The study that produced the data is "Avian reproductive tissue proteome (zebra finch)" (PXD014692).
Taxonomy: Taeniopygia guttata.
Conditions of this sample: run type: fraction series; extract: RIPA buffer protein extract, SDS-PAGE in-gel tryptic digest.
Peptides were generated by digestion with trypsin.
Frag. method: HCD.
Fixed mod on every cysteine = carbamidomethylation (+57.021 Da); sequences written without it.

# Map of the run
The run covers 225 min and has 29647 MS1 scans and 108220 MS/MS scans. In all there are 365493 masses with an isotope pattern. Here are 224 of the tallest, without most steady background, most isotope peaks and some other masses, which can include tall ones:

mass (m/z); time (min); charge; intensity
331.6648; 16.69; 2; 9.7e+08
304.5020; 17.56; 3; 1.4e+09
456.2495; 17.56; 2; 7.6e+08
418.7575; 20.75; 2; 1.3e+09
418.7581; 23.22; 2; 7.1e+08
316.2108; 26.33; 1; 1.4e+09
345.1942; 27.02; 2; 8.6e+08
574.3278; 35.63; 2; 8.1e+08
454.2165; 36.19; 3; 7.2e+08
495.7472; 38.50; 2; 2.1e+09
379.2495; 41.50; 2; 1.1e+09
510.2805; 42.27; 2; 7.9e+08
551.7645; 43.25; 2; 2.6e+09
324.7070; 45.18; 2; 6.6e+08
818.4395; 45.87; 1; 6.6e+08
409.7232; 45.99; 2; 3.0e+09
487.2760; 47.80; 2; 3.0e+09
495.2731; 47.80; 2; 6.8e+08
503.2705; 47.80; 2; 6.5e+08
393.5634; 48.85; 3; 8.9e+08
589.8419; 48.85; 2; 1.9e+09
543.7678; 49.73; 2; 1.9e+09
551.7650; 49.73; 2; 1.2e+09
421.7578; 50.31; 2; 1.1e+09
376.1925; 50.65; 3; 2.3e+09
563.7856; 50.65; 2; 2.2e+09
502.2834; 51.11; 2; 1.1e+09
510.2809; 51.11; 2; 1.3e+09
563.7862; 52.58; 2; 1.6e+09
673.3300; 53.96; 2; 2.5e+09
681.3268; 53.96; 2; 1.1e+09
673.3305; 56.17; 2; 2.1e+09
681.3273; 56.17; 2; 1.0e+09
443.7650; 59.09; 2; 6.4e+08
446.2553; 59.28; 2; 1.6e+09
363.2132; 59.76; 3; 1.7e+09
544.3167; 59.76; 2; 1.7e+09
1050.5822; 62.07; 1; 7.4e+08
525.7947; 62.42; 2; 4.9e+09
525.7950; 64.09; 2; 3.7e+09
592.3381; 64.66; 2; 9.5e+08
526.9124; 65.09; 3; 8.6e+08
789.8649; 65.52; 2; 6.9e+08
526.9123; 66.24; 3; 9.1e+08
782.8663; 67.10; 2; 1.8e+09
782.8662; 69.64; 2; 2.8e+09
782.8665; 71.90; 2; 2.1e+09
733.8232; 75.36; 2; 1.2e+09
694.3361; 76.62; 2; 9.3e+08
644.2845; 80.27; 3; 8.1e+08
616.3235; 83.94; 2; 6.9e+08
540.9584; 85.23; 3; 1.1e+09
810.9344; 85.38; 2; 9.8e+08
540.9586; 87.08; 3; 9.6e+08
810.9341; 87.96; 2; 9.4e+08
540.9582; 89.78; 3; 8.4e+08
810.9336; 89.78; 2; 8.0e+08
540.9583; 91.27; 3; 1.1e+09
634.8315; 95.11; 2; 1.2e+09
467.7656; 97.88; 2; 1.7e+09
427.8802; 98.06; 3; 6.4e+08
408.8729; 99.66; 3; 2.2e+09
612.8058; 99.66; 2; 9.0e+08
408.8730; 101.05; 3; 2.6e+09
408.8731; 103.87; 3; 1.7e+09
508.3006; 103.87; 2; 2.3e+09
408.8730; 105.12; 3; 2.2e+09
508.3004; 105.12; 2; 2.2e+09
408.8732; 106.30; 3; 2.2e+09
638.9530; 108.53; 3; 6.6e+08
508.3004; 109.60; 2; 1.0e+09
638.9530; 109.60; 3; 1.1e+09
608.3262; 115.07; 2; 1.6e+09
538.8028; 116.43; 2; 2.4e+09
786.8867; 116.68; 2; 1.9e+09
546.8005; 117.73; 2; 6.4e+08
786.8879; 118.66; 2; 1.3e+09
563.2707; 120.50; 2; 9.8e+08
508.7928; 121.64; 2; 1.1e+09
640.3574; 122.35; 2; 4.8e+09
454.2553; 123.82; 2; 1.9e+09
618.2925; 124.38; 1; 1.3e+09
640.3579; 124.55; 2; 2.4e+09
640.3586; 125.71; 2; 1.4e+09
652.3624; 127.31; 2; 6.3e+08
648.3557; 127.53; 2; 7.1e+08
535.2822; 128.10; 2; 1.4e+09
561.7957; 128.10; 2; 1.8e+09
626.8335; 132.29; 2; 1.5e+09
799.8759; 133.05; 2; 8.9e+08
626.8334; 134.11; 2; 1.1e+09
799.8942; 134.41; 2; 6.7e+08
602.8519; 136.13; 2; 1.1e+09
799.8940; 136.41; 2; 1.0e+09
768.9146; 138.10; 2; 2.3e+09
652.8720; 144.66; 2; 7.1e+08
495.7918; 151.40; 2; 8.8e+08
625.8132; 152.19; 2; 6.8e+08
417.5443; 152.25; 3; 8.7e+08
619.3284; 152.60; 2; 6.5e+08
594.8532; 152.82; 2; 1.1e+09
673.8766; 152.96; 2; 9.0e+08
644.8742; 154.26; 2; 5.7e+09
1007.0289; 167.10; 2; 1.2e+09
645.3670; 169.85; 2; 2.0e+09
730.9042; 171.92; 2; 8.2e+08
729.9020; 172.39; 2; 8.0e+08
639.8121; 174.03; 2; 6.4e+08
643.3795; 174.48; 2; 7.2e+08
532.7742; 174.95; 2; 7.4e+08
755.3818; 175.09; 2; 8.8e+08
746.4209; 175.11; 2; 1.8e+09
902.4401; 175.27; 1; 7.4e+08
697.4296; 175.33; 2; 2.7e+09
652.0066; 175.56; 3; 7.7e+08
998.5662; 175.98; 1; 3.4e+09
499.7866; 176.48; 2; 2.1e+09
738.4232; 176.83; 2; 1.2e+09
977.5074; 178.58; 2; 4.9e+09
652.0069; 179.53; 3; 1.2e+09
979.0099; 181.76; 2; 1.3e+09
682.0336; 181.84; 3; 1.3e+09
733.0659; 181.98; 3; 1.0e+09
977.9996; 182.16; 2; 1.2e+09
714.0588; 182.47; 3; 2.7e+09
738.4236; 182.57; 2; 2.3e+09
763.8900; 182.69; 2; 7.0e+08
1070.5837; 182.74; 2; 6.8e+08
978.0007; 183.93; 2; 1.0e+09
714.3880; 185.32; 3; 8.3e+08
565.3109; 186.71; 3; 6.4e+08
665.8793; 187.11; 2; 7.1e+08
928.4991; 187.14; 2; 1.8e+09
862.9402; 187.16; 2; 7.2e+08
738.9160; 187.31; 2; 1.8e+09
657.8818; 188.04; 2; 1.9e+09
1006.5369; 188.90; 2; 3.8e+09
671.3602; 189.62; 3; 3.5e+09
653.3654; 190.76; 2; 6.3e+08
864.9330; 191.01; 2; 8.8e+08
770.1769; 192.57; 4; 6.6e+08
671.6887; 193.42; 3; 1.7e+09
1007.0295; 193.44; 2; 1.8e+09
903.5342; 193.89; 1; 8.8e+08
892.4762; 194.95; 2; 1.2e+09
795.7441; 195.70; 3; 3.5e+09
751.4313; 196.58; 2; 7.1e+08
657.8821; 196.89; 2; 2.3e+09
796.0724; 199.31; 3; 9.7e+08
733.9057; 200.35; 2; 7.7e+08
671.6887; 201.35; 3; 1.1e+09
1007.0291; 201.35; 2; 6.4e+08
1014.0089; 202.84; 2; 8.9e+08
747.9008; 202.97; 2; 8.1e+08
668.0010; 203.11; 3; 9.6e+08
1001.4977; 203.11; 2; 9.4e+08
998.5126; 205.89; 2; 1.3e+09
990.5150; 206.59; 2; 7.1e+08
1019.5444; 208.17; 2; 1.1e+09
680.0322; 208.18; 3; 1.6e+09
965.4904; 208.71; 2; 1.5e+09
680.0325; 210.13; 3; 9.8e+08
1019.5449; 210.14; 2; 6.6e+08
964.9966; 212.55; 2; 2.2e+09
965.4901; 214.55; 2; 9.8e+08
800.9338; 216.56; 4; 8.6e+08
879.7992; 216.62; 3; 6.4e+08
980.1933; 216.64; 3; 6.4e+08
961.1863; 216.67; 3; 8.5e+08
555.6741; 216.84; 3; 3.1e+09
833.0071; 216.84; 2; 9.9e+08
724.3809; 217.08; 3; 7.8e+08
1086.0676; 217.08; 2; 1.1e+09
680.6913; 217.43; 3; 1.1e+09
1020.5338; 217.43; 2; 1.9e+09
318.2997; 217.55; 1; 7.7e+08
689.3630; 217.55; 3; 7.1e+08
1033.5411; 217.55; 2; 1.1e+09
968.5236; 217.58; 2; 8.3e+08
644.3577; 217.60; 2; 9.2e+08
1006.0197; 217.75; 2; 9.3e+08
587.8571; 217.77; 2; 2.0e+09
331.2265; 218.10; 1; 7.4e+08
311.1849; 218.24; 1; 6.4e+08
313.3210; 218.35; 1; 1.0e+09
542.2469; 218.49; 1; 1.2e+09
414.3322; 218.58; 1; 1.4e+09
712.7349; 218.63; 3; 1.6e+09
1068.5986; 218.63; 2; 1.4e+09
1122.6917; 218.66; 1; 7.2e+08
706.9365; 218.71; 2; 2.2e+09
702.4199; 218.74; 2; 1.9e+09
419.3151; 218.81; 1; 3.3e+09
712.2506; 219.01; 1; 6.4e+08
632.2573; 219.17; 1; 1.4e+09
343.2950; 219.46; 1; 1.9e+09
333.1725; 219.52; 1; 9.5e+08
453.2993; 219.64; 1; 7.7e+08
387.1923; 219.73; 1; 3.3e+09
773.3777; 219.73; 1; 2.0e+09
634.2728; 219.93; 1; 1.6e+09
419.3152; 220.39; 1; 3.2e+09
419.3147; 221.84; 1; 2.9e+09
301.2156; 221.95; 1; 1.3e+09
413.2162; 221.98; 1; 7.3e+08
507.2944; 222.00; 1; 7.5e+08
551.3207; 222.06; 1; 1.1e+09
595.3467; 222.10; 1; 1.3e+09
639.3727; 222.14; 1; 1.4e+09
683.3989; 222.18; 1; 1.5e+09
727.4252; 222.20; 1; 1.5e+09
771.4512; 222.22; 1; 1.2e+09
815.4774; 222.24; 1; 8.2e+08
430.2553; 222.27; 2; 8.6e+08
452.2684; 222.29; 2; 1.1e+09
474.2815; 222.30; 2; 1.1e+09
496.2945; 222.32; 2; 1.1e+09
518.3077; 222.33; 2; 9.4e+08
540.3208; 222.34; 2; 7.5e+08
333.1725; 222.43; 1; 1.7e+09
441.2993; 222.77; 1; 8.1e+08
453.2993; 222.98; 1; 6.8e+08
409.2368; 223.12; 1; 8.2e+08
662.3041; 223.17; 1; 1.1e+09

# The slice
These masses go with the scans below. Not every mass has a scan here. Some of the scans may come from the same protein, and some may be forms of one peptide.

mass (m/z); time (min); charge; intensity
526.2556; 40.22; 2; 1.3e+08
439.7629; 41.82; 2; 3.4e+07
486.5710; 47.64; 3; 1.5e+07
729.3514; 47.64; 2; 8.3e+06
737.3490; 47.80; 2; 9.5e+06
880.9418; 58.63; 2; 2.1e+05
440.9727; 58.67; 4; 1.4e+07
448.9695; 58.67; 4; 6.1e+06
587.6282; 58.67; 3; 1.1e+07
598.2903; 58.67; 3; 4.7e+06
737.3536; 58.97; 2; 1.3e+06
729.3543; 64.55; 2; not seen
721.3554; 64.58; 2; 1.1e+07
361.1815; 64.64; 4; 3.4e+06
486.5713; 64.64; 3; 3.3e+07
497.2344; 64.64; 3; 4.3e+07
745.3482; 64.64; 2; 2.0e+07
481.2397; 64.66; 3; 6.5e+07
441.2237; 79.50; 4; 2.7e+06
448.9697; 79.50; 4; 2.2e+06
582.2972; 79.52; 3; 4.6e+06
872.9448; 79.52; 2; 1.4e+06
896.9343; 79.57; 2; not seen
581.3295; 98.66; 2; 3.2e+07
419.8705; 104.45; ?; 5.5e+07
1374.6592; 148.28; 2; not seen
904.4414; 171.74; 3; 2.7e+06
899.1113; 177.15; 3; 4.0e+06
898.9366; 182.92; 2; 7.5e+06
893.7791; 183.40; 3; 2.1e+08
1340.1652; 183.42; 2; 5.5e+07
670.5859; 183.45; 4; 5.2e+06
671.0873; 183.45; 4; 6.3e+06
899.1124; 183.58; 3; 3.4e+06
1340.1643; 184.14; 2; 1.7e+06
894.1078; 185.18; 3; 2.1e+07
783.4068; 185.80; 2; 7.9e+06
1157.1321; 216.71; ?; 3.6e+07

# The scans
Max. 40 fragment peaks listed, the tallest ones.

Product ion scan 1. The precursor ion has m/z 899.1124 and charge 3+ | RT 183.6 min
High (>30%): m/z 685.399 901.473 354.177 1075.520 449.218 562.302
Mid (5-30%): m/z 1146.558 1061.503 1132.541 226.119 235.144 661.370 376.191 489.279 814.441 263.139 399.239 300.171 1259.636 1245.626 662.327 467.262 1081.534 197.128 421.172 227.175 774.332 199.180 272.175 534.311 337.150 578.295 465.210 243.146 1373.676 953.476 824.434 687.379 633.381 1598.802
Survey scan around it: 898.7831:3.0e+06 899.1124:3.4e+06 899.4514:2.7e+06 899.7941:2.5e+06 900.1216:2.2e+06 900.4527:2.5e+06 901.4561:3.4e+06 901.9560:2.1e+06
ID: unknown

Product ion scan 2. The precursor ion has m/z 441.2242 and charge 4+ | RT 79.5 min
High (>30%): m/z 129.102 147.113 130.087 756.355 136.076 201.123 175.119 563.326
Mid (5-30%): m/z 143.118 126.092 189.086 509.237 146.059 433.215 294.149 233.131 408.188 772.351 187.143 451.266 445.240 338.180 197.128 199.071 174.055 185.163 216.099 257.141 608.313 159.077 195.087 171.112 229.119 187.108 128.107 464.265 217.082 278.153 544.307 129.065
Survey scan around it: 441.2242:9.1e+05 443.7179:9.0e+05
ID: FREWHHFLVTNM[Oxidation]K isolated at M+1 (0.99)
Protein: Phosphatidylethanolamine-binding protein 1 (PEBP1, B5G187)
Fragment assignments:
- 147.11: y1 +K
- 294.15: y2 +M[Oxidation]
- 408.19: y3 +N
- 509.24: y4 +T
- 608.31: y5 +V
- 433.22: b3 +FRE
- 756.36: b5 +WH
- 129.10: y1-H2O
- 130.09: y1-NH3
- 445.24: y4-CH4SO
- 544.31: y5-CH4SO

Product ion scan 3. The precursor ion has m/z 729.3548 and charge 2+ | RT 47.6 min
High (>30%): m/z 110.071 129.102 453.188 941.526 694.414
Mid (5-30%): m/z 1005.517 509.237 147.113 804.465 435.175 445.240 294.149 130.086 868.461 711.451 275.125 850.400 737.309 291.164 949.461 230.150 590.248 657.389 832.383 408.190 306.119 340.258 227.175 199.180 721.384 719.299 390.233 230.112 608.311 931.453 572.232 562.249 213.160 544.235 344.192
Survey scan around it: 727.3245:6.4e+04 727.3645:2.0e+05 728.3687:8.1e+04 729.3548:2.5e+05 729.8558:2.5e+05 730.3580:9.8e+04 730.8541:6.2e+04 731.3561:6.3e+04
ID: EWHHFLVTNM[Oxidation]K (0.99)
Protein: Phosphatidylethanolamine-binding protein 1 (PEBP1, B5G187)
Fragment assignments:
- 147.11: y1 +K
- 294.15: y2 +M[Oxidation]
- 408.19: y3 +N
- 509.24: y4 +T
- 608.31: y5 +V
- 721.38: y6 +L
- 868.46: y7 +F
- 1005.52: y8 +H
- 453.19: b3 +EWH
- 590.25: b4 +H
- 737.31: b5 +F
- 850.40: b6 +L
- 949.46: b7 +V
- 129.10: y1-H2O
- 130.09: y1-NH3
- 230.15: y2-CH4SO
- 344.19: y3-CH4SO
- 445.24: y4-CH4SO
- 657.39: y6-CH4SO
- 804.47: y7-CH4SO
- 435.18: b3-H2O
- 572.23: b4-H2O
- 719.30: b5-H2O
- 832.38: b6-H2O
- 931.45: b7-H2O
- 562.25: a4
- 213.16: LV internal
- 275.13: HH internal
- 110.07: imm. H

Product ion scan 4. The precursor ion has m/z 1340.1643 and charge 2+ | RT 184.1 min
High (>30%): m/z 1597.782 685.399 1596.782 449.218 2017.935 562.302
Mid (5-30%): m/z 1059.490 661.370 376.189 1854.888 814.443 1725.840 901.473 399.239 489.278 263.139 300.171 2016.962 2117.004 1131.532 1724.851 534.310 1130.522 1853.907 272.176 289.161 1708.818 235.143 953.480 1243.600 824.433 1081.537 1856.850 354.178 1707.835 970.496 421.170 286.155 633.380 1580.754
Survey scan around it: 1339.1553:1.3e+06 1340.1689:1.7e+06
ID: YVWLVYEQPQQLACSEPVLSNR (0.99)
Protein: Phosphatidylethanolamine-binding protein 1 (PEBP1, B5G187)
Fragment assignments:
- 289.16: y2 +NR
- 376.19: y3 +S
- 489.28: y4 +L
- 685.40: y6 +PV
- 814.44: y7 +E
- 901.47: y8 +S
- 263.14: b2 +YV
- 449.22: b3 +W
- 562.30: b4 +L
- 661.37: b5 +V
- 824.43: b6 +Y
- 953.48: b7 +E
- 1081.54: b8 +Q
- 235.14: a2
- 534.31: a4
- 633.38: a5
- 272.18: WL-CO internal
- 286.16: VW internal
- 300.17: WL internal
- 354.18: QPQ internal
- 399.24: VWL internal
- 421.17: YEQ internal

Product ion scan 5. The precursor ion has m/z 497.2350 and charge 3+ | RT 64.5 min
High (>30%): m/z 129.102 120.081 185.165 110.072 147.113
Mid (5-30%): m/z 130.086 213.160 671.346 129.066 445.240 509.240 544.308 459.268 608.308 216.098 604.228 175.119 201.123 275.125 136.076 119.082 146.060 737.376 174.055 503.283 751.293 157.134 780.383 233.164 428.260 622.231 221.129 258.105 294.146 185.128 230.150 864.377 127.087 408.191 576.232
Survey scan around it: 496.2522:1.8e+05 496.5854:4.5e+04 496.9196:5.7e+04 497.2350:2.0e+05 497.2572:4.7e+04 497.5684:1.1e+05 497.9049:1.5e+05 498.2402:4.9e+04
Compared with scan 3, this peptide measures about 31.99 Da heavier. The peaks in common include scan 3's y1, y2, y3, y4 and y5. Moved by the same mass: scan 3's b4 to 622.23.
ID: EW[Dioxidation]HHFLVTNM[Oxidation]K (0.85)
Protein: Phosphatidylethanolamine-binding protein 1 (PEBP1, B5G187)
Fragment assignments:
- 147.11: y1 +K
- 294.15: y2 +M[Oxidation]
- 408.19: y3 +N
- 509.24: y4 +T
- 608.31: y5 +V
- 622.23: b4
- 129.10: y1-H2O
- 130.09: y1-NH3
- 230.15: y2-CH4SO
- 445.24: y4-CH4SO
- 544.31: y5-CH4SO
- 604.23: b4-H2O
- 751.29: b5-H2O
- 864.38: b6-H2O
- 110.07: imm. H
- 120.08: imm. F

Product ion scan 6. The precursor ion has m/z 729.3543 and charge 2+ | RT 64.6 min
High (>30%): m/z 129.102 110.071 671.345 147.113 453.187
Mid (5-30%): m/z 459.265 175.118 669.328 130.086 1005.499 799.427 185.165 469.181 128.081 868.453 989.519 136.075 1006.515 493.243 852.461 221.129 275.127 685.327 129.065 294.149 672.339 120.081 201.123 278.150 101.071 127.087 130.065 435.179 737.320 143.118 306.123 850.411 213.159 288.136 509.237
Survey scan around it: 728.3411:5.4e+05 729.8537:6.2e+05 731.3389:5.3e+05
Same precursor as scan 3, but 17 min later. Shared peaks include that scan's b3, b5, b6, y1, y2, y4, y7 and y8.
ID: EWHHFLVTNM[Oxidation]K (0.99)
Protein: Phosphatidylethanolamine-binding protein 1 (PEBP1, B5G187)
Fragment assignments:
- 147.11: y1 +K
- 294.15: y2 +M[Oxidation]
- 509.24: y4 +TN
- 868.45: y7 +FLV
- 1005.50: y8 +H
- 453.19: b3 +EWH
- 737.32: b5 +HF
- 850.41: b6 +L
- 129.10: y1-H2O
- 130.09: y1-NH3
- 435.18: b3-H2O
- 288.14: a2
- 110.07: imm. H
- 120.08: imm. F

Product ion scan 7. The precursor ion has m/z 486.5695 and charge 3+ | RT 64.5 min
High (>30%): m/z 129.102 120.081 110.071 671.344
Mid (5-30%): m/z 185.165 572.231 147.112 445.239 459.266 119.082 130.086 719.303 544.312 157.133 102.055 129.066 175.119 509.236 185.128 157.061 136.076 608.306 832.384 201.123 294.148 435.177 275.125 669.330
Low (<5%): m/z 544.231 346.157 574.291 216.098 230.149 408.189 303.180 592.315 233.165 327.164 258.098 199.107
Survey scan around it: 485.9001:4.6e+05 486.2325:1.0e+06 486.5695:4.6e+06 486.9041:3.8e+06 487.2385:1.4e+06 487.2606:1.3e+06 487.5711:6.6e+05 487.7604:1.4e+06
The same neutral mass as scan 6, at another charge and at about the same time. Recurring here: that scan's y1, y2 and y4.
ID: EWHHFLVTNM[Oxidation]K (0.99)
Protein: Phosphatidylethanolamine-binding protein 1 (PEBP1, B5G187)
Fragment assignments:
- 147.11: y1 +K
- 294.15: y2 +M[Oxidation]
- 408.19: y3 +N
- 509.24: y4 +T
- 608.31: y5 +V
- 129.10: y1-H2O
- 130.09: y1-NH3
- 230.15: y2-CH4SO
- 445.24: y4-CH4SO
- 544.31: y5-CH4SO
- 435.18: b3-H2O
- 572.23: b4-H2O
- 719.30: b5-H2O
- 832.38: b6-H2O
- 102.06: a1
- 201.12: VT internal
- 216.10: TN internal
- 275.13: HH internal
- 110.07: imm. H
- 120.08: imm. F

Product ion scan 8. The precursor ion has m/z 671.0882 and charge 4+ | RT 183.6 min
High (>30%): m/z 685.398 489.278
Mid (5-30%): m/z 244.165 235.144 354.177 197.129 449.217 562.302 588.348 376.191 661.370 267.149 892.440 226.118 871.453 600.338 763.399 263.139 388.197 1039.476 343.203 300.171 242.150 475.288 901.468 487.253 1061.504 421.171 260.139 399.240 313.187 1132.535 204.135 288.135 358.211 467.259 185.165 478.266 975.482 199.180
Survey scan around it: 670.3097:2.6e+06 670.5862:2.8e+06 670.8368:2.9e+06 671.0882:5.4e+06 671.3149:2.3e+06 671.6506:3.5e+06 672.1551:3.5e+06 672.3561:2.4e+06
ID: YVWLVYEQPQQLACSEPVLSNR isolated at M+2 (0.95)
Protein: Phosphatidylethanolamine-binding protein 1 (PEBP1, B5G187)
Fragment assignments:
- 376.19: y3 +SNR
- 489.28: y4 +L
- 588.35: y5 +V
- 685.40: y6 +P
- 343.20: y6++
- 901.47: y8 +SE
- 1061.50: y9 +C
- 1132.54: y10 +A
- 263.14: b2 +YV
- 449.22: b3 +W
- 562.30: b4 +L
- 661.37: b5 +V
- 235.14: a2
- 197.13: PV internal
- 226.12: QP internal
- 242.15: QL internal
- 300.17: WL internal
- 313.19: QLA internal
- 354.18: QPQ internal
- 399.24: VWL internal
- 421.17: YEQ internal
- 467.26: PQQL internal

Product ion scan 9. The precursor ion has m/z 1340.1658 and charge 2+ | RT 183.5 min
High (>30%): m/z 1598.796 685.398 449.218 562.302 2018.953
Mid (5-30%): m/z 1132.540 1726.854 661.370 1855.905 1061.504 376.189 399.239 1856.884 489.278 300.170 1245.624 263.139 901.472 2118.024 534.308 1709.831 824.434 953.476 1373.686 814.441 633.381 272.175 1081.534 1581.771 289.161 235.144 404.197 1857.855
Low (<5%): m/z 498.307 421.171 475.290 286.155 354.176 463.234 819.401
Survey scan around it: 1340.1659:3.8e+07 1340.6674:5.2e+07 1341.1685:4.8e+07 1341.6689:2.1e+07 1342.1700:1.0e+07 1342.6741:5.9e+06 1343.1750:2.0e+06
The same precursor as scan 4. Recurring here: scan 4's b6, b7, b8, y2, y4, y6, y7 and y8.
ID: YVWLVYEQPQQLACSEPVLSNR (0.99)
Protein: Phosphatidylethanolamine-binding protein 1 (PEBP1, B5G187)
Fragment assignments:
- 289.16: y2 +NR
- 489.28: y4 +LS
- 685.40: y6 +PV
- 814.44: y7 +E
- 901.47: y8 +S
- 1061.50: y9 +C
- 1132.54: y10 +A
- 1245.62: y11 +L
- 1373.69: y12 +Q
- 1598.80: y14 +PQ
- 1726.85: y15 +Q
- 1855.91: y16 +E
- 2018.95: y17 +Y
- 2118.02: y18 +V
- 263.14: b2 +YV
- 449.22: b3 +W
- 562.30: b4 +L
- 661.37: b5 +V
- 824.43: b6 +Y
- 953.48: b7 +E
- 1081.53: b8 +Q
- 1581.77: y14-NH3
- 1709.83: y15-NH3
- 235.14: a2
- 534.31: a4
- 272.18: WL-CO internal
- 286.16: VW internal
- 300.17: WL internal
- 354.18: QPQ internal
- 399.24: VWL internal
- 421.17: YEQ internal
- 498.31: VWLV internal

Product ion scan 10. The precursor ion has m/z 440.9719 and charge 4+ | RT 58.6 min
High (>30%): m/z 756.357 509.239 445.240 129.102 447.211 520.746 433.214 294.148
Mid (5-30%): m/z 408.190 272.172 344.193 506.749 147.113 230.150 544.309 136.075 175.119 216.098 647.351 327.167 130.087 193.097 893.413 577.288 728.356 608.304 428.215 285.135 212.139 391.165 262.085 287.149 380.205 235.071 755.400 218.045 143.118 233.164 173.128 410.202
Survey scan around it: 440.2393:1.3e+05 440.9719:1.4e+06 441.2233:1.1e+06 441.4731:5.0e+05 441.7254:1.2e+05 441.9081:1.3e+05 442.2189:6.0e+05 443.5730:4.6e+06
Against scan 3, the neutral mass is about 303.16 Da heavier. Recurring here: that scan's y1, y2, y3, y4 and y5. Shifted by that mass: scan 3's b3 to 756.36 (b5 here), b4 to 893.41 (b6 here).
ID: FREWHHFLVTNM[Oxidation]K (0.99)
Protein: Phosphatidylethanolamine-binding protein 1 (PEBP1, B5G187)
Fragment assignments:
- 147.11: y1 +K
- 294.15: y2 +M[Oxidation]
- 408.19: y3 +N
- 509.24: y4 +T
- 608.30: y5 +V
- 433.21: b3 +FRE
- 756.36: b5 +WH
- 893.41: b6 +H
- 447.21: b6++
- 520.75: b7++ +F
- 577.29: b8++ +L
- 129.10: y1-H2O
- 130.09: y1-NH3
- 230.15: y2-CH4SO
- 344.19: y3-CH4SO
- 391.17: y3-NH3
- 445.24: y4-CH4SO
- 544.31: y5-CH4SO
- 287.15: b2-NH3
- 216.10: TN internal
- 262.09: NM[Oxidation] internal
- 285.14: HF internal

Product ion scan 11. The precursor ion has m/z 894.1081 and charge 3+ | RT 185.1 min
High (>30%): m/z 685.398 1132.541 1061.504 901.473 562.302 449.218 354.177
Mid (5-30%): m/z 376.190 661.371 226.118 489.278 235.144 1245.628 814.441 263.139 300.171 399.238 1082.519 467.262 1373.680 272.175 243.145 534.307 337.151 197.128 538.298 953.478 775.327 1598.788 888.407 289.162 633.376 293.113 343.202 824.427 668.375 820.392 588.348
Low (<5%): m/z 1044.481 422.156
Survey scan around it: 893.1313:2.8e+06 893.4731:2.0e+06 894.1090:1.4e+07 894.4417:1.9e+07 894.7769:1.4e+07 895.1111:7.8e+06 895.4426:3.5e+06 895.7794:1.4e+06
Against scan 9, the neutral mass is about 0.99 Da heavier. The peaks in common include scan 9's y6, y7, y8, y9, y10, y11, y12 and y14. Shifted by that mass: scan 9's b8 to 1082.52.
ID: YVWLVYEQ[Deamidated]PQQLACSEPVLSNR (0.80); YVWLVYEQPQQLACSEPVLSNR isolated at M+1 (0.05)
A deamidated peptide is hard to tell from a heavier isotope of the unmodified one.
Protein: Phosphatidylethanolamine-binding protein 1 (PEBP1, B5G187)
Fragment assignments (first sequence):
- 289.16: y2 +NR
- 376.19: y3 +S
- 489.28: y4 +L
- 588.35: y5 +V
- 685.40: y6 +P
- 343.20: y6++
- 814.44: y7 +E
- 901.47: y8 +S
- 1061.50: y9 +C
- 1132.54: y10 +A
- 1245.63: y11 +L
- 1373.68: y12 +Q
- 1598.79: y14 +PQ
- 263.14: b2 +YV
- 449.22: b3 +W
- 562.30: b4 +L
- 661.37: b5 +V
- 824.43: b6 +Y
- 953.48: b7 +E
- 1082.52: b8 +Q[Deamidated]
- 668.38: y6-NH3
- 1044.48: y9-NH3
- 235.14: a2
- 534.31: a4
- 633.38: a5
- 197.13: PV internal
- 226.12: PQ internal
- 272.18: WL-CO internal
- 293.11: YE internal
- 300.17: WL internal
- 354.18: PQQ internal
- 399.24: VWL internal
- 422.16: YEQ[Deamidated] internal
- 467.26: PQQL internal
- 538.30: PQQLA internal

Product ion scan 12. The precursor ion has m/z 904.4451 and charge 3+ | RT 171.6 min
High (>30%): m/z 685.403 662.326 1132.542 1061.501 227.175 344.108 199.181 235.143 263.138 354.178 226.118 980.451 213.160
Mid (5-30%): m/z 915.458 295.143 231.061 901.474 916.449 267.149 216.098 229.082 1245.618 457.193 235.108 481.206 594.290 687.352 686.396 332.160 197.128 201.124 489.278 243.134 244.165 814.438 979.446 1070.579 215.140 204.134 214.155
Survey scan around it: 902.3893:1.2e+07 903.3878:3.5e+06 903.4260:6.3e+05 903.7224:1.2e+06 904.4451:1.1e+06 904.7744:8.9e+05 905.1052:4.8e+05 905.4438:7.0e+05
Compared with scan 9, this peptide measures about 32.00 Da heavier. The peaks in common include scan 9's b2, y4, y6, y7, y8, y9, y10 and y11. Shifted by that mass: scan 9's b3 to 481.21, b4 to 594.29.
ID: YVW[Dioxidation]LVYEQPQQLACSEPVLSNR (0.90)
Protein: Phosphatidylethanolamine-binding protein 1 (PEBP1, B5G187)
Fragment assignments:
- 489.28: y4
- 685.40: y6 +PV
- 814.44: y7 +E
- 901.47: y8 +S
- 1061.50: y9 +C
- 1132.54: y10 +A
- 1245.62: y11 +L
- 687.35: y12++ +Q
- 263.14: b2 +YV
- 481.21: b3 +W[Dioxidation]
- 594.29: b4 +L
- 235.14: a2
- 354.18: QPQ internal

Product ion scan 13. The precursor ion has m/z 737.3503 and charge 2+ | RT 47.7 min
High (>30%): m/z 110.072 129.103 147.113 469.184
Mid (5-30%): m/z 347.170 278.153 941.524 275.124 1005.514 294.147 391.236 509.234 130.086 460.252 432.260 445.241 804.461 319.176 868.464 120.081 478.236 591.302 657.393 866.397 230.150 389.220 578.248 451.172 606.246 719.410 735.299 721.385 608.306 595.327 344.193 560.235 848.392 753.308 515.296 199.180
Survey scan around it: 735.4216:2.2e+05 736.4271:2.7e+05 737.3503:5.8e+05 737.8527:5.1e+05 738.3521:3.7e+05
Against scan 3, the neutral mass is about 15.99 Da heavier. Shared peaks include that scan's y1, y2, y4, y5, y6, y7 and y8. Moved by the same mass: that scan's b3 to 469.18, b4 to 606.25, b5 to 753.31, b6 to 866.40.
ID: EW[Oxidation]HHFLVTNM[Oxidation]K (0.60); EWH[Oxidation]HFLVTNM[Oxidation]K (0.15)
Too few site-determining ions to place the modification firmly.
Protein: Phosphatidylethanolamine-binding protein 1 (PEBP1, B5G187), if the peptide is right
Fragment assignments (first sequence):
- 147.11: y1 +K
- 294.15: y2 +M[Oxidation]
- 509.23: y4 +TN
- 608.31: y5 +V
- 721.39: y6 +L
- 868.46: y7 +F
- 1005.51: y8 +H
- 469.18: b3 +EW[Oxidation]H
- 606.25: b4 +H
- 753.31: b5 +F
- 866.40: b6 +L
- 129.10: y1-H2O
- 130.09: y1-NH3
- 230.15: y2-CH4SO
- 344.19: y3-CH4SO
- 445.24: y4-CH4SO
- 657.39: y6-CH4SO
- 804.46: y7-CH4SO
- 941.52: y8-CH4SO
- 451.17: b3-H2O
- 735.30: b5-H2O
- 848.39: b6-H2O
- 578.25: a4
- 275.12: HH internal
- 110.07: imm. H
- 120.08: imm. F

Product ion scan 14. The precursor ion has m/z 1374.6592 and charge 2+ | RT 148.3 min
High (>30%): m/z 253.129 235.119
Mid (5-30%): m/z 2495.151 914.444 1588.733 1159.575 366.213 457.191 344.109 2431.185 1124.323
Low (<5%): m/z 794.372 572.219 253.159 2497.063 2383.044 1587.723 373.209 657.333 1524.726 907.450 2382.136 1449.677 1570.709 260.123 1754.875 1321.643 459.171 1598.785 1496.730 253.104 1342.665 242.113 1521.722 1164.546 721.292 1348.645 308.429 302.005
ID: no confident match

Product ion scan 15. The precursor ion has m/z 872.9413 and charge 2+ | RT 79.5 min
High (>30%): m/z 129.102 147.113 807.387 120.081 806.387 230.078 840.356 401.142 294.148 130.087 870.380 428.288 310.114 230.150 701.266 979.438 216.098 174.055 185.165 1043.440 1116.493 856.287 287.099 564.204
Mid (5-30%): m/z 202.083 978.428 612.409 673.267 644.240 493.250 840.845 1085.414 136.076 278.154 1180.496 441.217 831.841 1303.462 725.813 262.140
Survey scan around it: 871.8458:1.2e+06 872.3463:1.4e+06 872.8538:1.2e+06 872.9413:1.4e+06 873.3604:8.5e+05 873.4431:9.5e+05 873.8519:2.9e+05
Relative to scan 10, the neutral mass is about 15.99 Da lighter. The peaks in common include that scan's y1. Moved by the same mass: scan 10's y2 to 278.15, y4 to 493.25.
ID: FREWHHFLVTNMK (0.90)
Protein: Phosphatidylethanolamine-binding protein 1 (PEBP1, B5G187)
Fragment assignments:
- 147.11: y1 +K
- 278.15: y2 +M
- 493.25: y4 +TN
- 129.10: y1-H2O
- 130.09: y1-NH3
- 120.08: imm. F

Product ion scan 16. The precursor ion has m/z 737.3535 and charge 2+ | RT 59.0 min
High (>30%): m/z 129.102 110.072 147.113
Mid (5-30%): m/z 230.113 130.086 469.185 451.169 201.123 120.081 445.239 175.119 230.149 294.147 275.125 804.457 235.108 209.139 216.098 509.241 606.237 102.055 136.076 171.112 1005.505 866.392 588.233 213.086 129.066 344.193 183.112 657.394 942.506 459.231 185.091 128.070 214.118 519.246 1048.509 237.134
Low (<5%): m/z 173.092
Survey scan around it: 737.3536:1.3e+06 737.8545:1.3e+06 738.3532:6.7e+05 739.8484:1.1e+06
Compared with scan 3, this peptide measures about 16.00 Da heavier. The peaks in common include that scan's y1, y2, y4 and y8. Shifted by that mass: that scan's b3 to 469.19, b4 to 606.24, b6 to 866.39.
ID: EW[Oxidation]HHFLVTNM[Oxidation]K (0.60); EWH[Oxidation]HFLVTNM[Oxidation]K (0.15)
Too few site-determining ions to place the modification firmly.
Protein: Phosphatidylethanolamine-binding protein 1 (PEBP1, B5G187), if the peptide is right
Fragment assignments (first sequence):
- 147.11: y1 +K
- 294.15: y2 +M[Oxidation]
- 509.24: y4 +TN
- 1005.51: y8
- 469.19: b3 +EW[Oxidation]H
- 606.24: b4 +H
- 866.39: b6 +FL
- 129.10: y1-H2O
- 130.09: y1-NH3
- 230.15: y2-CH4SO
- 344.19: y3-CH4SO
- 445.24: y4-CH4SO
- 657.39: y6-CH4SO
- 804.46: y7-CH4SO
- 451.17: b3-H2O
- 588.23: b4-H2O
- 1048.51: b8-H2O
- 102.06: a1
- 183.11: VT-H2O internal
- 201.12: VT internal
- 216.10: TN internal
- 275.13: HH internal
- 110.07: imm. H
- 120.08: imm. F

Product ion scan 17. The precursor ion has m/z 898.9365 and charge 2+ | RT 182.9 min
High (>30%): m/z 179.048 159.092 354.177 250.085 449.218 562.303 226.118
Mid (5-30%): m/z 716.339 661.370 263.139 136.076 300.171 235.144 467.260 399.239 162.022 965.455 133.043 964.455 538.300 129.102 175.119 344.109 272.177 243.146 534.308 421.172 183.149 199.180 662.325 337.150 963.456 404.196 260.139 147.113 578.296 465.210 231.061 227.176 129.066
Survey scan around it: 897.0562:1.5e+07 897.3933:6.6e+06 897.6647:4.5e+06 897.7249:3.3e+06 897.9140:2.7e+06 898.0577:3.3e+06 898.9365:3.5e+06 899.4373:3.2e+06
Relative to scan 4, this peptide measures about 882.46 Da lighter. Recurring here: that scan's b2, b3, b4 and b5.
ID: YVWLVYEQPQQLAC (0.99)
Protein: Phosphatidylethanolamine-binding protein 1 (PEBP1, B5G187)
Fragment assignments:
- 179.05: y1 +C
- 250.09: y2 +A
- 716.34: y6
- 263.14: b2 +YV
- 449.22: b3 +W
- 562.30: b4 +L
- 661.37: b5 +V
- 235.14: a2
- 534.31: a4
- 226.12: QP internal
- 272.18: WL-CO internal
- 300.17: WL internal
- 354.18: QPQ internal
- 399.24: VWL internal
- 421.17: YEQ internal
- 467.26: PQQL internal
- 538.30: PQQLA internal
- 133.04: imm. C(cam)
- 136.08: imm. Y
- 159.09: imm. W

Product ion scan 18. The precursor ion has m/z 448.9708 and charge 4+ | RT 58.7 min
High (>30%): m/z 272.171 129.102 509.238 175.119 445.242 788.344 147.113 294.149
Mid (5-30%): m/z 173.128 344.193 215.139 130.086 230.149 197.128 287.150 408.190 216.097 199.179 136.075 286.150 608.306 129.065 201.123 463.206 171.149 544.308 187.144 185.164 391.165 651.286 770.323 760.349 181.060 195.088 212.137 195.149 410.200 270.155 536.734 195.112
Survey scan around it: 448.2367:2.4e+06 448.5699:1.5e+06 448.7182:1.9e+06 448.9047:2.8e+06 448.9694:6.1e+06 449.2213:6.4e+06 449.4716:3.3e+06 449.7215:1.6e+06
Against scan 10, this peptide measures about 32.00 Da heavier. The peaks in common include scan 10's y1, y2, y3, y4 and y5. Shifted by that mass, divided by the ion's charge: that scan's b5 to 788.34, b6++ to 463.21, b7++ to 536.73.
ID: FREW[Dioxidation]HHFLVTNM[Oxidation]K (0.85)
Protein: Phosphatidylethanolamine-binding protein 1 (PEBP1, B5G187)
Fragment assignments:
- 147.11: y1 +K
- 294.15: y2 +M[Oxidation]
- 408.19: y3 +N
- 509.24: y4 +T
- 608.31: y5 +V
- 651.29: b4
- 788.34: b5 +H
- 463.21: b6++ +H
- 536.73: b7++ +F
- 129.10: y1-H2O
- 130.09: y1-NH3
- 230.15: y2-CH4SO
- 344.19: y3-CH4SO
- 391.17: y3-NH3
- 445.24: y4-CH4SO
- 544.31: y5-CH4SO
- 287.15: b2-NH3
- 760.35: a5

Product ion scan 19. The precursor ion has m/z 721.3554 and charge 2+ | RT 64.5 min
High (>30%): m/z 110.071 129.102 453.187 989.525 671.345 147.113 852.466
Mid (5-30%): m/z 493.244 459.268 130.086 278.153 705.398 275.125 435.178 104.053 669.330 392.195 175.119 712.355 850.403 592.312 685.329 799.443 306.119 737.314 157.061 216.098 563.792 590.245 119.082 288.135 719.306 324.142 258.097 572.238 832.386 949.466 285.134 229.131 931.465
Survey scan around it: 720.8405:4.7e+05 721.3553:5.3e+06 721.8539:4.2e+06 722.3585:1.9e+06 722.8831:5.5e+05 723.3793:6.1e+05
Relative to scan 7, the neutral mass is about 15.99 Da lighter. Recurring here: that scan's y1. Shifted by that mass: scan 7's y2 to 278.15, y3 to 392.20, y4 to 493.24, y5 to 592.31.
ID: EWHHFLVTNMK (0.99)
Protein: Phosphatidylethanolamine-binding protein 1 (PEBP1, B5G187)
Fragment assignments:
- 147.11: y1 +K
- 278.15: y2 +M
- 392.20: y3 +N
- 493.24: y4 +T
- 592.31: y5 +V
- 705.40: y6 +L
- 852.47: y7 +F
- 989.53: y8 +H
- 563.79: y9++ +H
- 453.19: b3 +EWH
- 590.25: b4 +H
- 737.31: b5 +F
- 850.40: b6 +L
- 949.47: b7 +V
- 129.10: y1-H2O
- 130.09: y1-NH3
- 435.18: b3-H2O
- 572.24: b4-H2O
- 719.31: b5-H2O
- 832.39: b6-H2O
- 931.47: b7-H2O
- 288.14: a2
- 712.36: p-H2O++
- 216.10: TN internal
- 275.13: HH internal
- 285.13: HF internal
- 104.05: imm. M
- 110.07: imm. H

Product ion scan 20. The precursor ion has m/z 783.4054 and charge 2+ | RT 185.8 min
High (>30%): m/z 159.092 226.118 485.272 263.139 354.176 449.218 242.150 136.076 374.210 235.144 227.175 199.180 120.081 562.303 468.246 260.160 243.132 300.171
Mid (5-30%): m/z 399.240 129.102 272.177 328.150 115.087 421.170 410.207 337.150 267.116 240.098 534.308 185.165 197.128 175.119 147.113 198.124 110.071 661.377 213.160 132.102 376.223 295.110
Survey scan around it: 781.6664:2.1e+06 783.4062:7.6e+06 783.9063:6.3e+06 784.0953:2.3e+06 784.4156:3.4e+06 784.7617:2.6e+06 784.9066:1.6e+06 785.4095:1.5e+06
Against scan 17, this peptide measures about 231.06 Da lighter. Shared peaks include scan 17's b2, b3, b4 and b5. Shifted by that mass: that scan's y6 to 485.27 (y4 here).
ID: YVWLVYEQPQQL (0.99)
Protein: Phosphatidylethanolamine-binding protein 1 (PEBP1, B5G187)
Fragment assignments:
- 132.10: y1 +L
- 260.16: y2 +Q
- 485.27: y4 +PQ
- 263.14: b2 +YV
- 449.22: b3 +W
- 562.30: b4 +L
- 661.38: b5 +V
- 242.15: y2-H2O
- 243.13: y2-NH3
- 468.25: y4-NH3
- 235.14: a2
- 534.31: a4
- 185.17: LV-CO internal
- 198.12: QP-CO internal
- 213.16: LV internal
- 226.12: QP internal
- 272.18: WL-CO internal
- 300.17: WL internal
- 354.18: QPQ internal
- 376.22: LVY internal
- 399.24: VWL internal
- 421.17: YEQ internal
- 136.08: imm. Y
- 159.09: imm. W

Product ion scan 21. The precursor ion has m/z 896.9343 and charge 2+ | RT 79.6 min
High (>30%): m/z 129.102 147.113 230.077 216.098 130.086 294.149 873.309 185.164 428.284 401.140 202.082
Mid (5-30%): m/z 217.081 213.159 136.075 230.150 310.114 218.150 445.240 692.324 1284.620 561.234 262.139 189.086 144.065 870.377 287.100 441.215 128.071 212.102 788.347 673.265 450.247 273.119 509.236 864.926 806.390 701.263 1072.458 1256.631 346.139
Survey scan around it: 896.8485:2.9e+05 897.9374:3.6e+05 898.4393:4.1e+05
ID: FREW[Dioxidation]HHFLVTNM[Oxidation]K (0.35)
Protein: Phosphatidylethanolamine-binding protein 1 (PEBP1, B5G187), if the peptide is right
Fragment assignments:
- 147.11: y1 +K
- 294.15: y2 +M[Oxidation]
- 509.24: y4 +TN
- 788.35: b5
- 1072.46: b7 +HF
- 1284.62: b9 +LV
- 129.10: y1-H2O
- 130.09: y1-NH3
- 230.15: y2-CH4SO
- 445.24: y4-CH4SO
- 1256.63: a9
- 864.93: p-CH4SO++

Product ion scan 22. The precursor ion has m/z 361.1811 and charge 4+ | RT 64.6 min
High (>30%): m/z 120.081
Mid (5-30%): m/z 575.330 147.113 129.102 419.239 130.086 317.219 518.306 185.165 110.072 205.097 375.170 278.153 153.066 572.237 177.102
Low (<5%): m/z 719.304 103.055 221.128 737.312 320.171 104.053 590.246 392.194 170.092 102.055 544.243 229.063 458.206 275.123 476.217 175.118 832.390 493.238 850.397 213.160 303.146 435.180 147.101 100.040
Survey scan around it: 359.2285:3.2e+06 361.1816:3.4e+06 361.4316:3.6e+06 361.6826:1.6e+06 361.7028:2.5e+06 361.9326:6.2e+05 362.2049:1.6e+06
The same neutral mass as scan 19, in a different charge state and at about the same time. Recurring here: that scan's b4, b5, b6, y1, y2, y3 and y4.
ID: EWHHFLVTNMK (0.99)
Protein: Phosphatidylethanolamine-binding protein 1 (PEBP1, B5G187)
Fragment assignments:
- 147.11: y1 +K
- 278.15: y2 +M
- 392.19: y3 +N
- 493.24: y4 +T
- 590.25: b4
- 737.31: b5 +F
- 850.40: b6 +L
- 129.10: y1-H2O
- 130.09: y1-NH3
- 375.17: y3-NH3
- 476.22: y4-NH3
- 435.18: b3-H2O
- 572.24: b4-H2O
- 719.30: b5-H2O
- 832.39: b6-H2O
- 102.06: a1
- 185.17: LV-CO internal
- 213.16: LV internal
- 275.12: HH internal
- 104.05: imm. M
- 110.07: imm. H
- 120.08: imm. F

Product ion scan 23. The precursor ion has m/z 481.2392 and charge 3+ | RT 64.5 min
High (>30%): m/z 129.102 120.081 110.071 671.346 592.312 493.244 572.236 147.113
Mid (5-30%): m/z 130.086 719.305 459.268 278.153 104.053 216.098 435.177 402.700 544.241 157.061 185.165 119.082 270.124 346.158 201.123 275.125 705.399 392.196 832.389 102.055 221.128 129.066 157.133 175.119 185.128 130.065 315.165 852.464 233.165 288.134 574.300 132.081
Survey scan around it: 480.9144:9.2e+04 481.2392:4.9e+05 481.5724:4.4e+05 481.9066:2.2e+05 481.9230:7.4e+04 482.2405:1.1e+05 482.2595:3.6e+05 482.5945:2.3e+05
The same neutral mass as scan 22, at another charge and at about the same time. Shared peaks include scan 22's y1, y2, y3 and y4.
ID: EWHHFLVTNMK (0.99)
Protein: Phosphatidylethanolamine-binding protein 1 (PEBP1, B5G187)
Fragment assignments:
- 147.11: y1 +K
- 278.15: y2 +M
- 392.20: y3 +N
- 493.24: y4 +T
- 592.31: y5 +V
- 705.40: y6 +L
- 852.46: y7 +F
- 129.10: y1-H2O
- 130.09: y1-NH3
- 574.30: y5-H2O
- 435.18: b3-H2O
- 572.24: b4-H2O
- 719.31: b5-H2O
- 832.39: b6-H2O
- 102.06: a1
- 288.13: a2
- 201.12: VT internal
- 216.10: TN internal
- 275.13: HH internal
- 315.17: VTN internal
- 104.05: imm. M
- 110.07: imm. H
- 120.08: imm. F

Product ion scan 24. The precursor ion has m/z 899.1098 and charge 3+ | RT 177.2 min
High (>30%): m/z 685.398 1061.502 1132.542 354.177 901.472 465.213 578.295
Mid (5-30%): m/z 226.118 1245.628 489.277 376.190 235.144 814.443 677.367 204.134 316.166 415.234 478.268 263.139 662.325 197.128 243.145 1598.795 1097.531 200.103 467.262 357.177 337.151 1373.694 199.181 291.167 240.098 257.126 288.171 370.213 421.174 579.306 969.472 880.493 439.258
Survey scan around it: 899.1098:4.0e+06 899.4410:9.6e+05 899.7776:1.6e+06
Against scan 9, the neutral mass is about 15.99 Da heavier. Shared peaks include scan 9's y6, y7, y8, y9, y10, y11, y12 and y14. Shifted by that mass: that scan's b3 to 465.21, b4 to 578.30, b5 to 677.37, b7 to 969.47, b8 to 1097.53.
ID: YVW[Oxidation]LVYEQPQQLACSEPVLSNR (0.90)
Protein: Phosphatidylethanolamine-binding protein 1 (PEBP1, B5G187)
Fragment assignments:
- 376.19: y3 +SNR
- 489.28: y4 +L
- 685.40: y6 +PV
- 814.44: y7 +E
- 901.47: y8 +S
- 1061.50: y9 +C
- 1132.54: y10 +A
- 1245.63: y11 +L
- 1373.69: y12 +Q
- 1598.80: y14 +PQ
- 263.14: b2 +YV
- 465.21: b3 +W[Oxidation]
- 578.30: b4 +L
- 677.37: b5 +V
- 969.47: b7 +YE
- 1097.53: b8 +Q
- 235.14: a2
- 197.13: PV internal
- 226.12: QP internal
- 257.13: QQ internal
- 288.17: W[Oxidation]L-CO internal
- 316.17: W[Oxidation]L internal
- 354.18: QPQ internal
- 415.23: VW[Oxidation]L internal
- 421.17: YEQ internal
- 439.26: EPVL internal
- 467.26: PQQL internal

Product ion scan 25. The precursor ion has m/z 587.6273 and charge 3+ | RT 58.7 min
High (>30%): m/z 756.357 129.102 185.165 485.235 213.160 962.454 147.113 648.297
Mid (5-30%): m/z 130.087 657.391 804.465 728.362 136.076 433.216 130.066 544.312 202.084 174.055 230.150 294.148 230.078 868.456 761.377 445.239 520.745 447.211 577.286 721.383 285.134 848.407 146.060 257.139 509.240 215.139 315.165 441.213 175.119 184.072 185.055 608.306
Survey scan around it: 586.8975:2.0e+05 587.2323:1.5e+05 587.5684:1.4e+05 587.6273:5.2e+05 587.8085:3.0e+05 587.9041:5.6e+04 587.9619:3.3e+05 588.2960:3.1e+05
Same neutral mass as scan 10, at another charge and at about the same time. Recurring here: that scan's b5, b6++, b7++, b8++, y1, y2, y4 and y5.
ID: FREWHHFLVTNM[Oxidation]K (0.99)
Protein: Phosphatidylethanolamine-binding protein 1 (PEBP1, B5G187)
Fragment assignments:
- 147.11: y1 +K
- 294.15: y2 +M[Oxidation]
- 509.24: y4 +TN
- 608.31: y5 +V
- 721.38: y6 +L
- 868.46: y7 +F
- 433.22: b3 +FRE
- 756.36: b5 +WH
- 447.21: b6++ +H
- 520.75: b7++ +F
- 577.29: b8++ +L
- 129.10: y1-H2O
- 130.09: y1-NH3
- 230.15: y2-CH4SO
- 445.24: y4-CH4SO
- 657.39: y6-CH4SO
- 804.47: y7-CH4SO
- 728.36: a5
- 315.17: VTN internal

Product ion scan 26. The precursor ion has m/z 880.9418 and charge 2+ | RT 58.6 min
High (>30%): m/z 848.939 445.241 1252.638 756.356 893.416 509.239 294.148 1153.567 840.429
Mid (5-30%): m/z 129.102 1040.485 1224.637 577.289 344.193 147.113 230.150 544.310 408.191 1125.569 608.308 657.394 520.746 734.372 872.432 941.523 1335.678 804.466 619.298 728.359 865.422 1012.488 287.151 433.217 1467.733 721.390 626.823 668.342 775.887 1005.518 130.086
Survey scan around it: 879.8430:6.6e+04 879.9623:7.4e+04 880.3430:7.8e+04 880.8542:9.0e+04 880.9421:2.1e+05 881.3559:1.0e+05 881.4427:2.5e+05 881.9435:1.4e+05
Same neutral mass as scan 25, in a different charge state and at about the same time. Shared peaks include that scan's b5, b7++, b8++, y1, y2, y4, y5 and y6.
ID: FREWHHFLVTNM[Oxidation]K (0.99)
Protein: Phosphatidylethanolamine-binding protein 1 (PEBP1, B5G187)
Fragment assignments:
- 147.11: y1 +K
- 294.15: y2 +M[Oxidation]
- 408.19: y3 +N
- 509.24: y4 +T
- 608.31: y5 +V
- 721.39: y6 +L
- 1005.52: y8 +HF
- 433.22: b3 +FRE
- 619.30: b4 +W
- 756.36: b5 +H
- 893.42: b6 +H
- 1040.49: b7 +F
- 520.75: b7++
- 1153.57: b8 +L
- 577.29: b8++
- 1252.64: b9 +V
- 626.82: b9++
- 1467.73: b11 +TN
- 734.37: b11++
- 129.10: y1-H2O
- 130.09: y1-NH3
- 230.15: y2-CH4SO
- 344.19: y3-CH4SO
- 445.24: y4-CH4SO
- 544.31: y5-CH4SO
- 657.39: y6-CH4SO
- 804.47: y7-CH4SO
- 941.52: y8-CH4SO
- 287.15: b2-NH3
- 1335.68: b10-H2O
- 668.34: b10-H2O++
- 728.36: a5
- 865.42: a6
- 1012.49: a7
- 1125.57: a8
- 1224.64: a9
- 848.94: p-CH4SO++
- 872.43: p-NH3++

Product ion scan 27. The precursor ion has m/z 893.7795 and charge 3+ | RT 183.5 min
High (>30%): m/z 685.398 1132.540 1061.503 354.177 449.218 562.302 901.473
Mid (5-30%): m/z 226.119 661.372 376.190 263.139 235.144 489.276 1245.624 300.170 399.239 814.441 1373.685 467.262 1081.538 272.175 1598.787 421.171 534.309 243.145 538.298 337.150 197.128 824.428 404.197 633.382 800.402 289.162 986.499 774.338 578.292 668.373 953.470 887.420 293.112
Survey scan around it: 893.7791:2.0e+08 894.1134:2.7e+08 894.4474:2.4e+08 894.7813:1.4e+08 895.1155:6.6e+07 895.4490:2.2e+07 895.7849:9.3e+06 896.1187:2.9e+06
Same neutral mass as scan 9, in a different charge state and at about the same time. Recurring here: scan 9's y6, y7, y8, y9, y10, y11, y12 and y14.
ID: YVWLVYEQPQQLACSEPVLSNR (0.99)
Protein: Phosphatidylethanolamine-binding protein 1 (PEBP1, B5G187)
Fragment assignments:
- 289.16: y2 +NR
- 376.19: y3 +S
- 489.28: y4 +L
- 685.40: y6 +PV
- 814.44: y7 +E
- 901.47: y8 +S
- 1061.50: y9 +C
- 1132.54: y10 +A
- 1245.62: y11 +L
- 1373.69: y12 +Q
- 1598.79: y14 +PQ
- 263.14: b2 +YV
- 449.22: b3 +W
- 562.30: b4 +L
- 661.37: b5 +V
- 824.43: b6 +Y
- 953.47: b7 +E
- 1081.54: b8 +Q
- 668.37: y6-NH3
- 235.14: a2
- 534.31: a4
- 197.13: PV internal
- 226.12: QP internal
- 272.18: WL-CO internal
- 293.11: YE internal
- 300.17: WL internal
- 354.18: QPQ internal
- 399.24: VWL internal
- 421.17: YEQ internal
- 467.26: PQQL internal
- 538.30: PQQLA internal

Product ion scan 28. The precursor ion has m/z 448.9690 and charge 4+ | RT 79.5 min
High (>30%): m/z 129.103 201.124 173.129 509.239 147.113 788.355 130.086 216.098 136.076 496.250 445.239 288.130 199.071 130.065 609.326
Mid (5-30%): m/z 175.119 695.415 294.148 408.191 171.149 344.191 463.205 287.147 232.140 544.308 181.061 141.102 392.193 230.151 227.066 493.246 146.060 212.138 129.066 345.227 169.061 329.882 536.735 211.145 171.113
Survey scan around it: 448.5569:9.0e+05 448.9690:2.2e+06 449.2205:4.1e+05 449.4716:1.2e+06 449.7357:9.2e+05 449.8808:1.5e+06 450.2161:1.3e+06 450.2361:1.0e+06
The same precursor as scan 18, but 21 min later. Recurring here: scan 18's b5, b6++, b7++, y1, y2, y3 and y4.
ID: FREW[Dioxidation]HHFLVTNM[Oxidation]K (0.85)
Protein: Phosphatidylethanolamine-binding protein 1 (PEBP1, B5G187)
Fragment assignments:
- 147.11: y1 +K
- 294.15: y2 +M[Oxidation]
- 408.19: y3 +N
- 509.24: y4 +T
- 788.36: b5
- 463.21: b6++ +H
- 536.74: b7++ +F
- 129.10: y1-H2O
- 130.09: y1-NH3
- 230.15: y2-CH4SO
- 344.19: y3-CH4SO
- 445.24: y4-CH4SO
- 544.31: y5-CH4SO
- 287.15: b2-NH3

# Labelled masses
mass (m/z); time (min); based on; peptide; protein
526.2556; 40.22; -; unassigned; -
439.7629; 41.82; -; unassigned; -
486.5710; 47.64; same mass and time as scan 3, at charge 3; EWHHFLVTNM[Oxidation]K; PEBP1
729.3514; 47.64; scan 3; EWHHFLVTNM[Oxidation]K; PEBP1
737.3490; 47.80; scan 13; EW[Oxidation]HHFLVTNM[Oxidation]K (uncertain); PEBP1, if the peptide is right
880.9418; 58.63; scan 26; FREWHHFLVTNM[Oxidation]K; PEBP1
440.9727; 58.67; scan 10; FREWHHFLVTNM[Oxidation]K; PEBP1
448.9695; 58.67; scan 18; FREW[Dioxidation]HHFLVTNM[Oxidation]K; PEBP1
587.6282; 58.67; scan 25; FREWHHFLVTNM[Oxidation]K; PEBP1
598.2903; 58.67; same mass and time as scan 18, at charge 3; FREW[Dioxidation]HHFLVTNM[Oxidation]K; PEBP1
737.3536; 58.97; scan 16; EW[Oxidation]HHFLVTNM[Oxidation]K (uncertain); PEBP1, if the peptide is right
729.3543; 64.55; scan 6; EWHHFLVTNM[Oxidation]K; PEBP1
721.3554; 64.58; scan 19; EWHHFLVTNMK; PEBP1
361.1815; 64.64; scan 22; EWHHFLVTNMK; PEBP1
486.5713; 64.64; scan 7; EWHHFLVTNM[Oxidation]K; PEBP1
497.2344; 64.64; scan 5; EW[Dioxidation]HHFLVTNM[Oxidation]K; PEBP1
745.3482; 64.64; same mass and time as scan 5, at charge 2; EW[Dioxidation]HHFLVTNM[Oxidation]K; PEBP1
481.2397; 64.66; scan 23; EWHHFLVTNMK; PEBP1
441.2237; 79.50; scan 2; FREWHHFLVTNM[Oxidation]K isolated at M+1; PEBP1
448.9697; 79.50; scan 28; FREW[Dioxidation]HHFLVTNM[Oxidation]K; PEBP1
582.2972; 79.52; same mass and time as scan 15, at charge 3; FREWHHFLVTNMK; PEBP1
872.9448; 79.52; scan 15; FREWHHFLVTNMK; PEBP1
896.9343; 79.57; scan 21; FREW[Dioxidation]HHFLVTNM[Oxidation]K (only a guess); PEBP1, if the peptide is right
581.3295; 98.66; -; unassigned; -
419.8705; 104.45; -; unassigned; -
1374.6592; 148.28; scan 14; unassigned; -
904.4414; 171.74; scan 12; YVW[Dioxidation]LVYEQPQQLACSEPVLSNR; PEBP1
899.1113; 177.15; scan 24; YVW[Oxidation]LVYEQPQQLACSEPVLSNR; PEBP1
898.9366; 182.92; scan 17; YVWLVYEQPQQLAC; PEBP1
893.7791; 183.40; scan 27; YVWLVYEQPQQLACSEPVLSNR; PEBP1
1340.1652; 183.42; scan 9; YVWLVYEQPQQLACSEPVLSNR; PEBP1
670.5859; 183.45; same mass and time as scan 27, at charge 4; YVWLVYEQPQQLACSEPVLSNR; PEBP1
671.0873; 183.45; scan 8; YVWLVYEQPQQLACSEPVLSNR isolated at M+2; PEBP1
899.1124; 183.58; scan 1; unassigned; -
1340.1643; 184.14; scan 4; YVWLVYEQPQQLACSEPVLSNR; PEBP1
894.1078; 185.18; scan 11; YVWLVYEQ[Deamidated]PQQLACSEPVLSNR (uncertain); PEBP1
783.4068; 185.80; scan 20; YVWLVYEQPQQL; PEBP1
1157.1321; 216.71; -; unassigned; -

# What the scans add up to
- Scans 2, 3, 4, 5, 6, 7, 8, 9, 10, 11, 12, 15, 17, 18, 19, 20, 22, 23, 24, 25, 26, 27 and 28: 5 peptides of Phosphatidylethanolamine-binding protein 1 (PEBP1, B5G187). These scans cover residues 81-93 and 120-141 of its 187 residues. Scans 13, 16 and 21 may belong here too.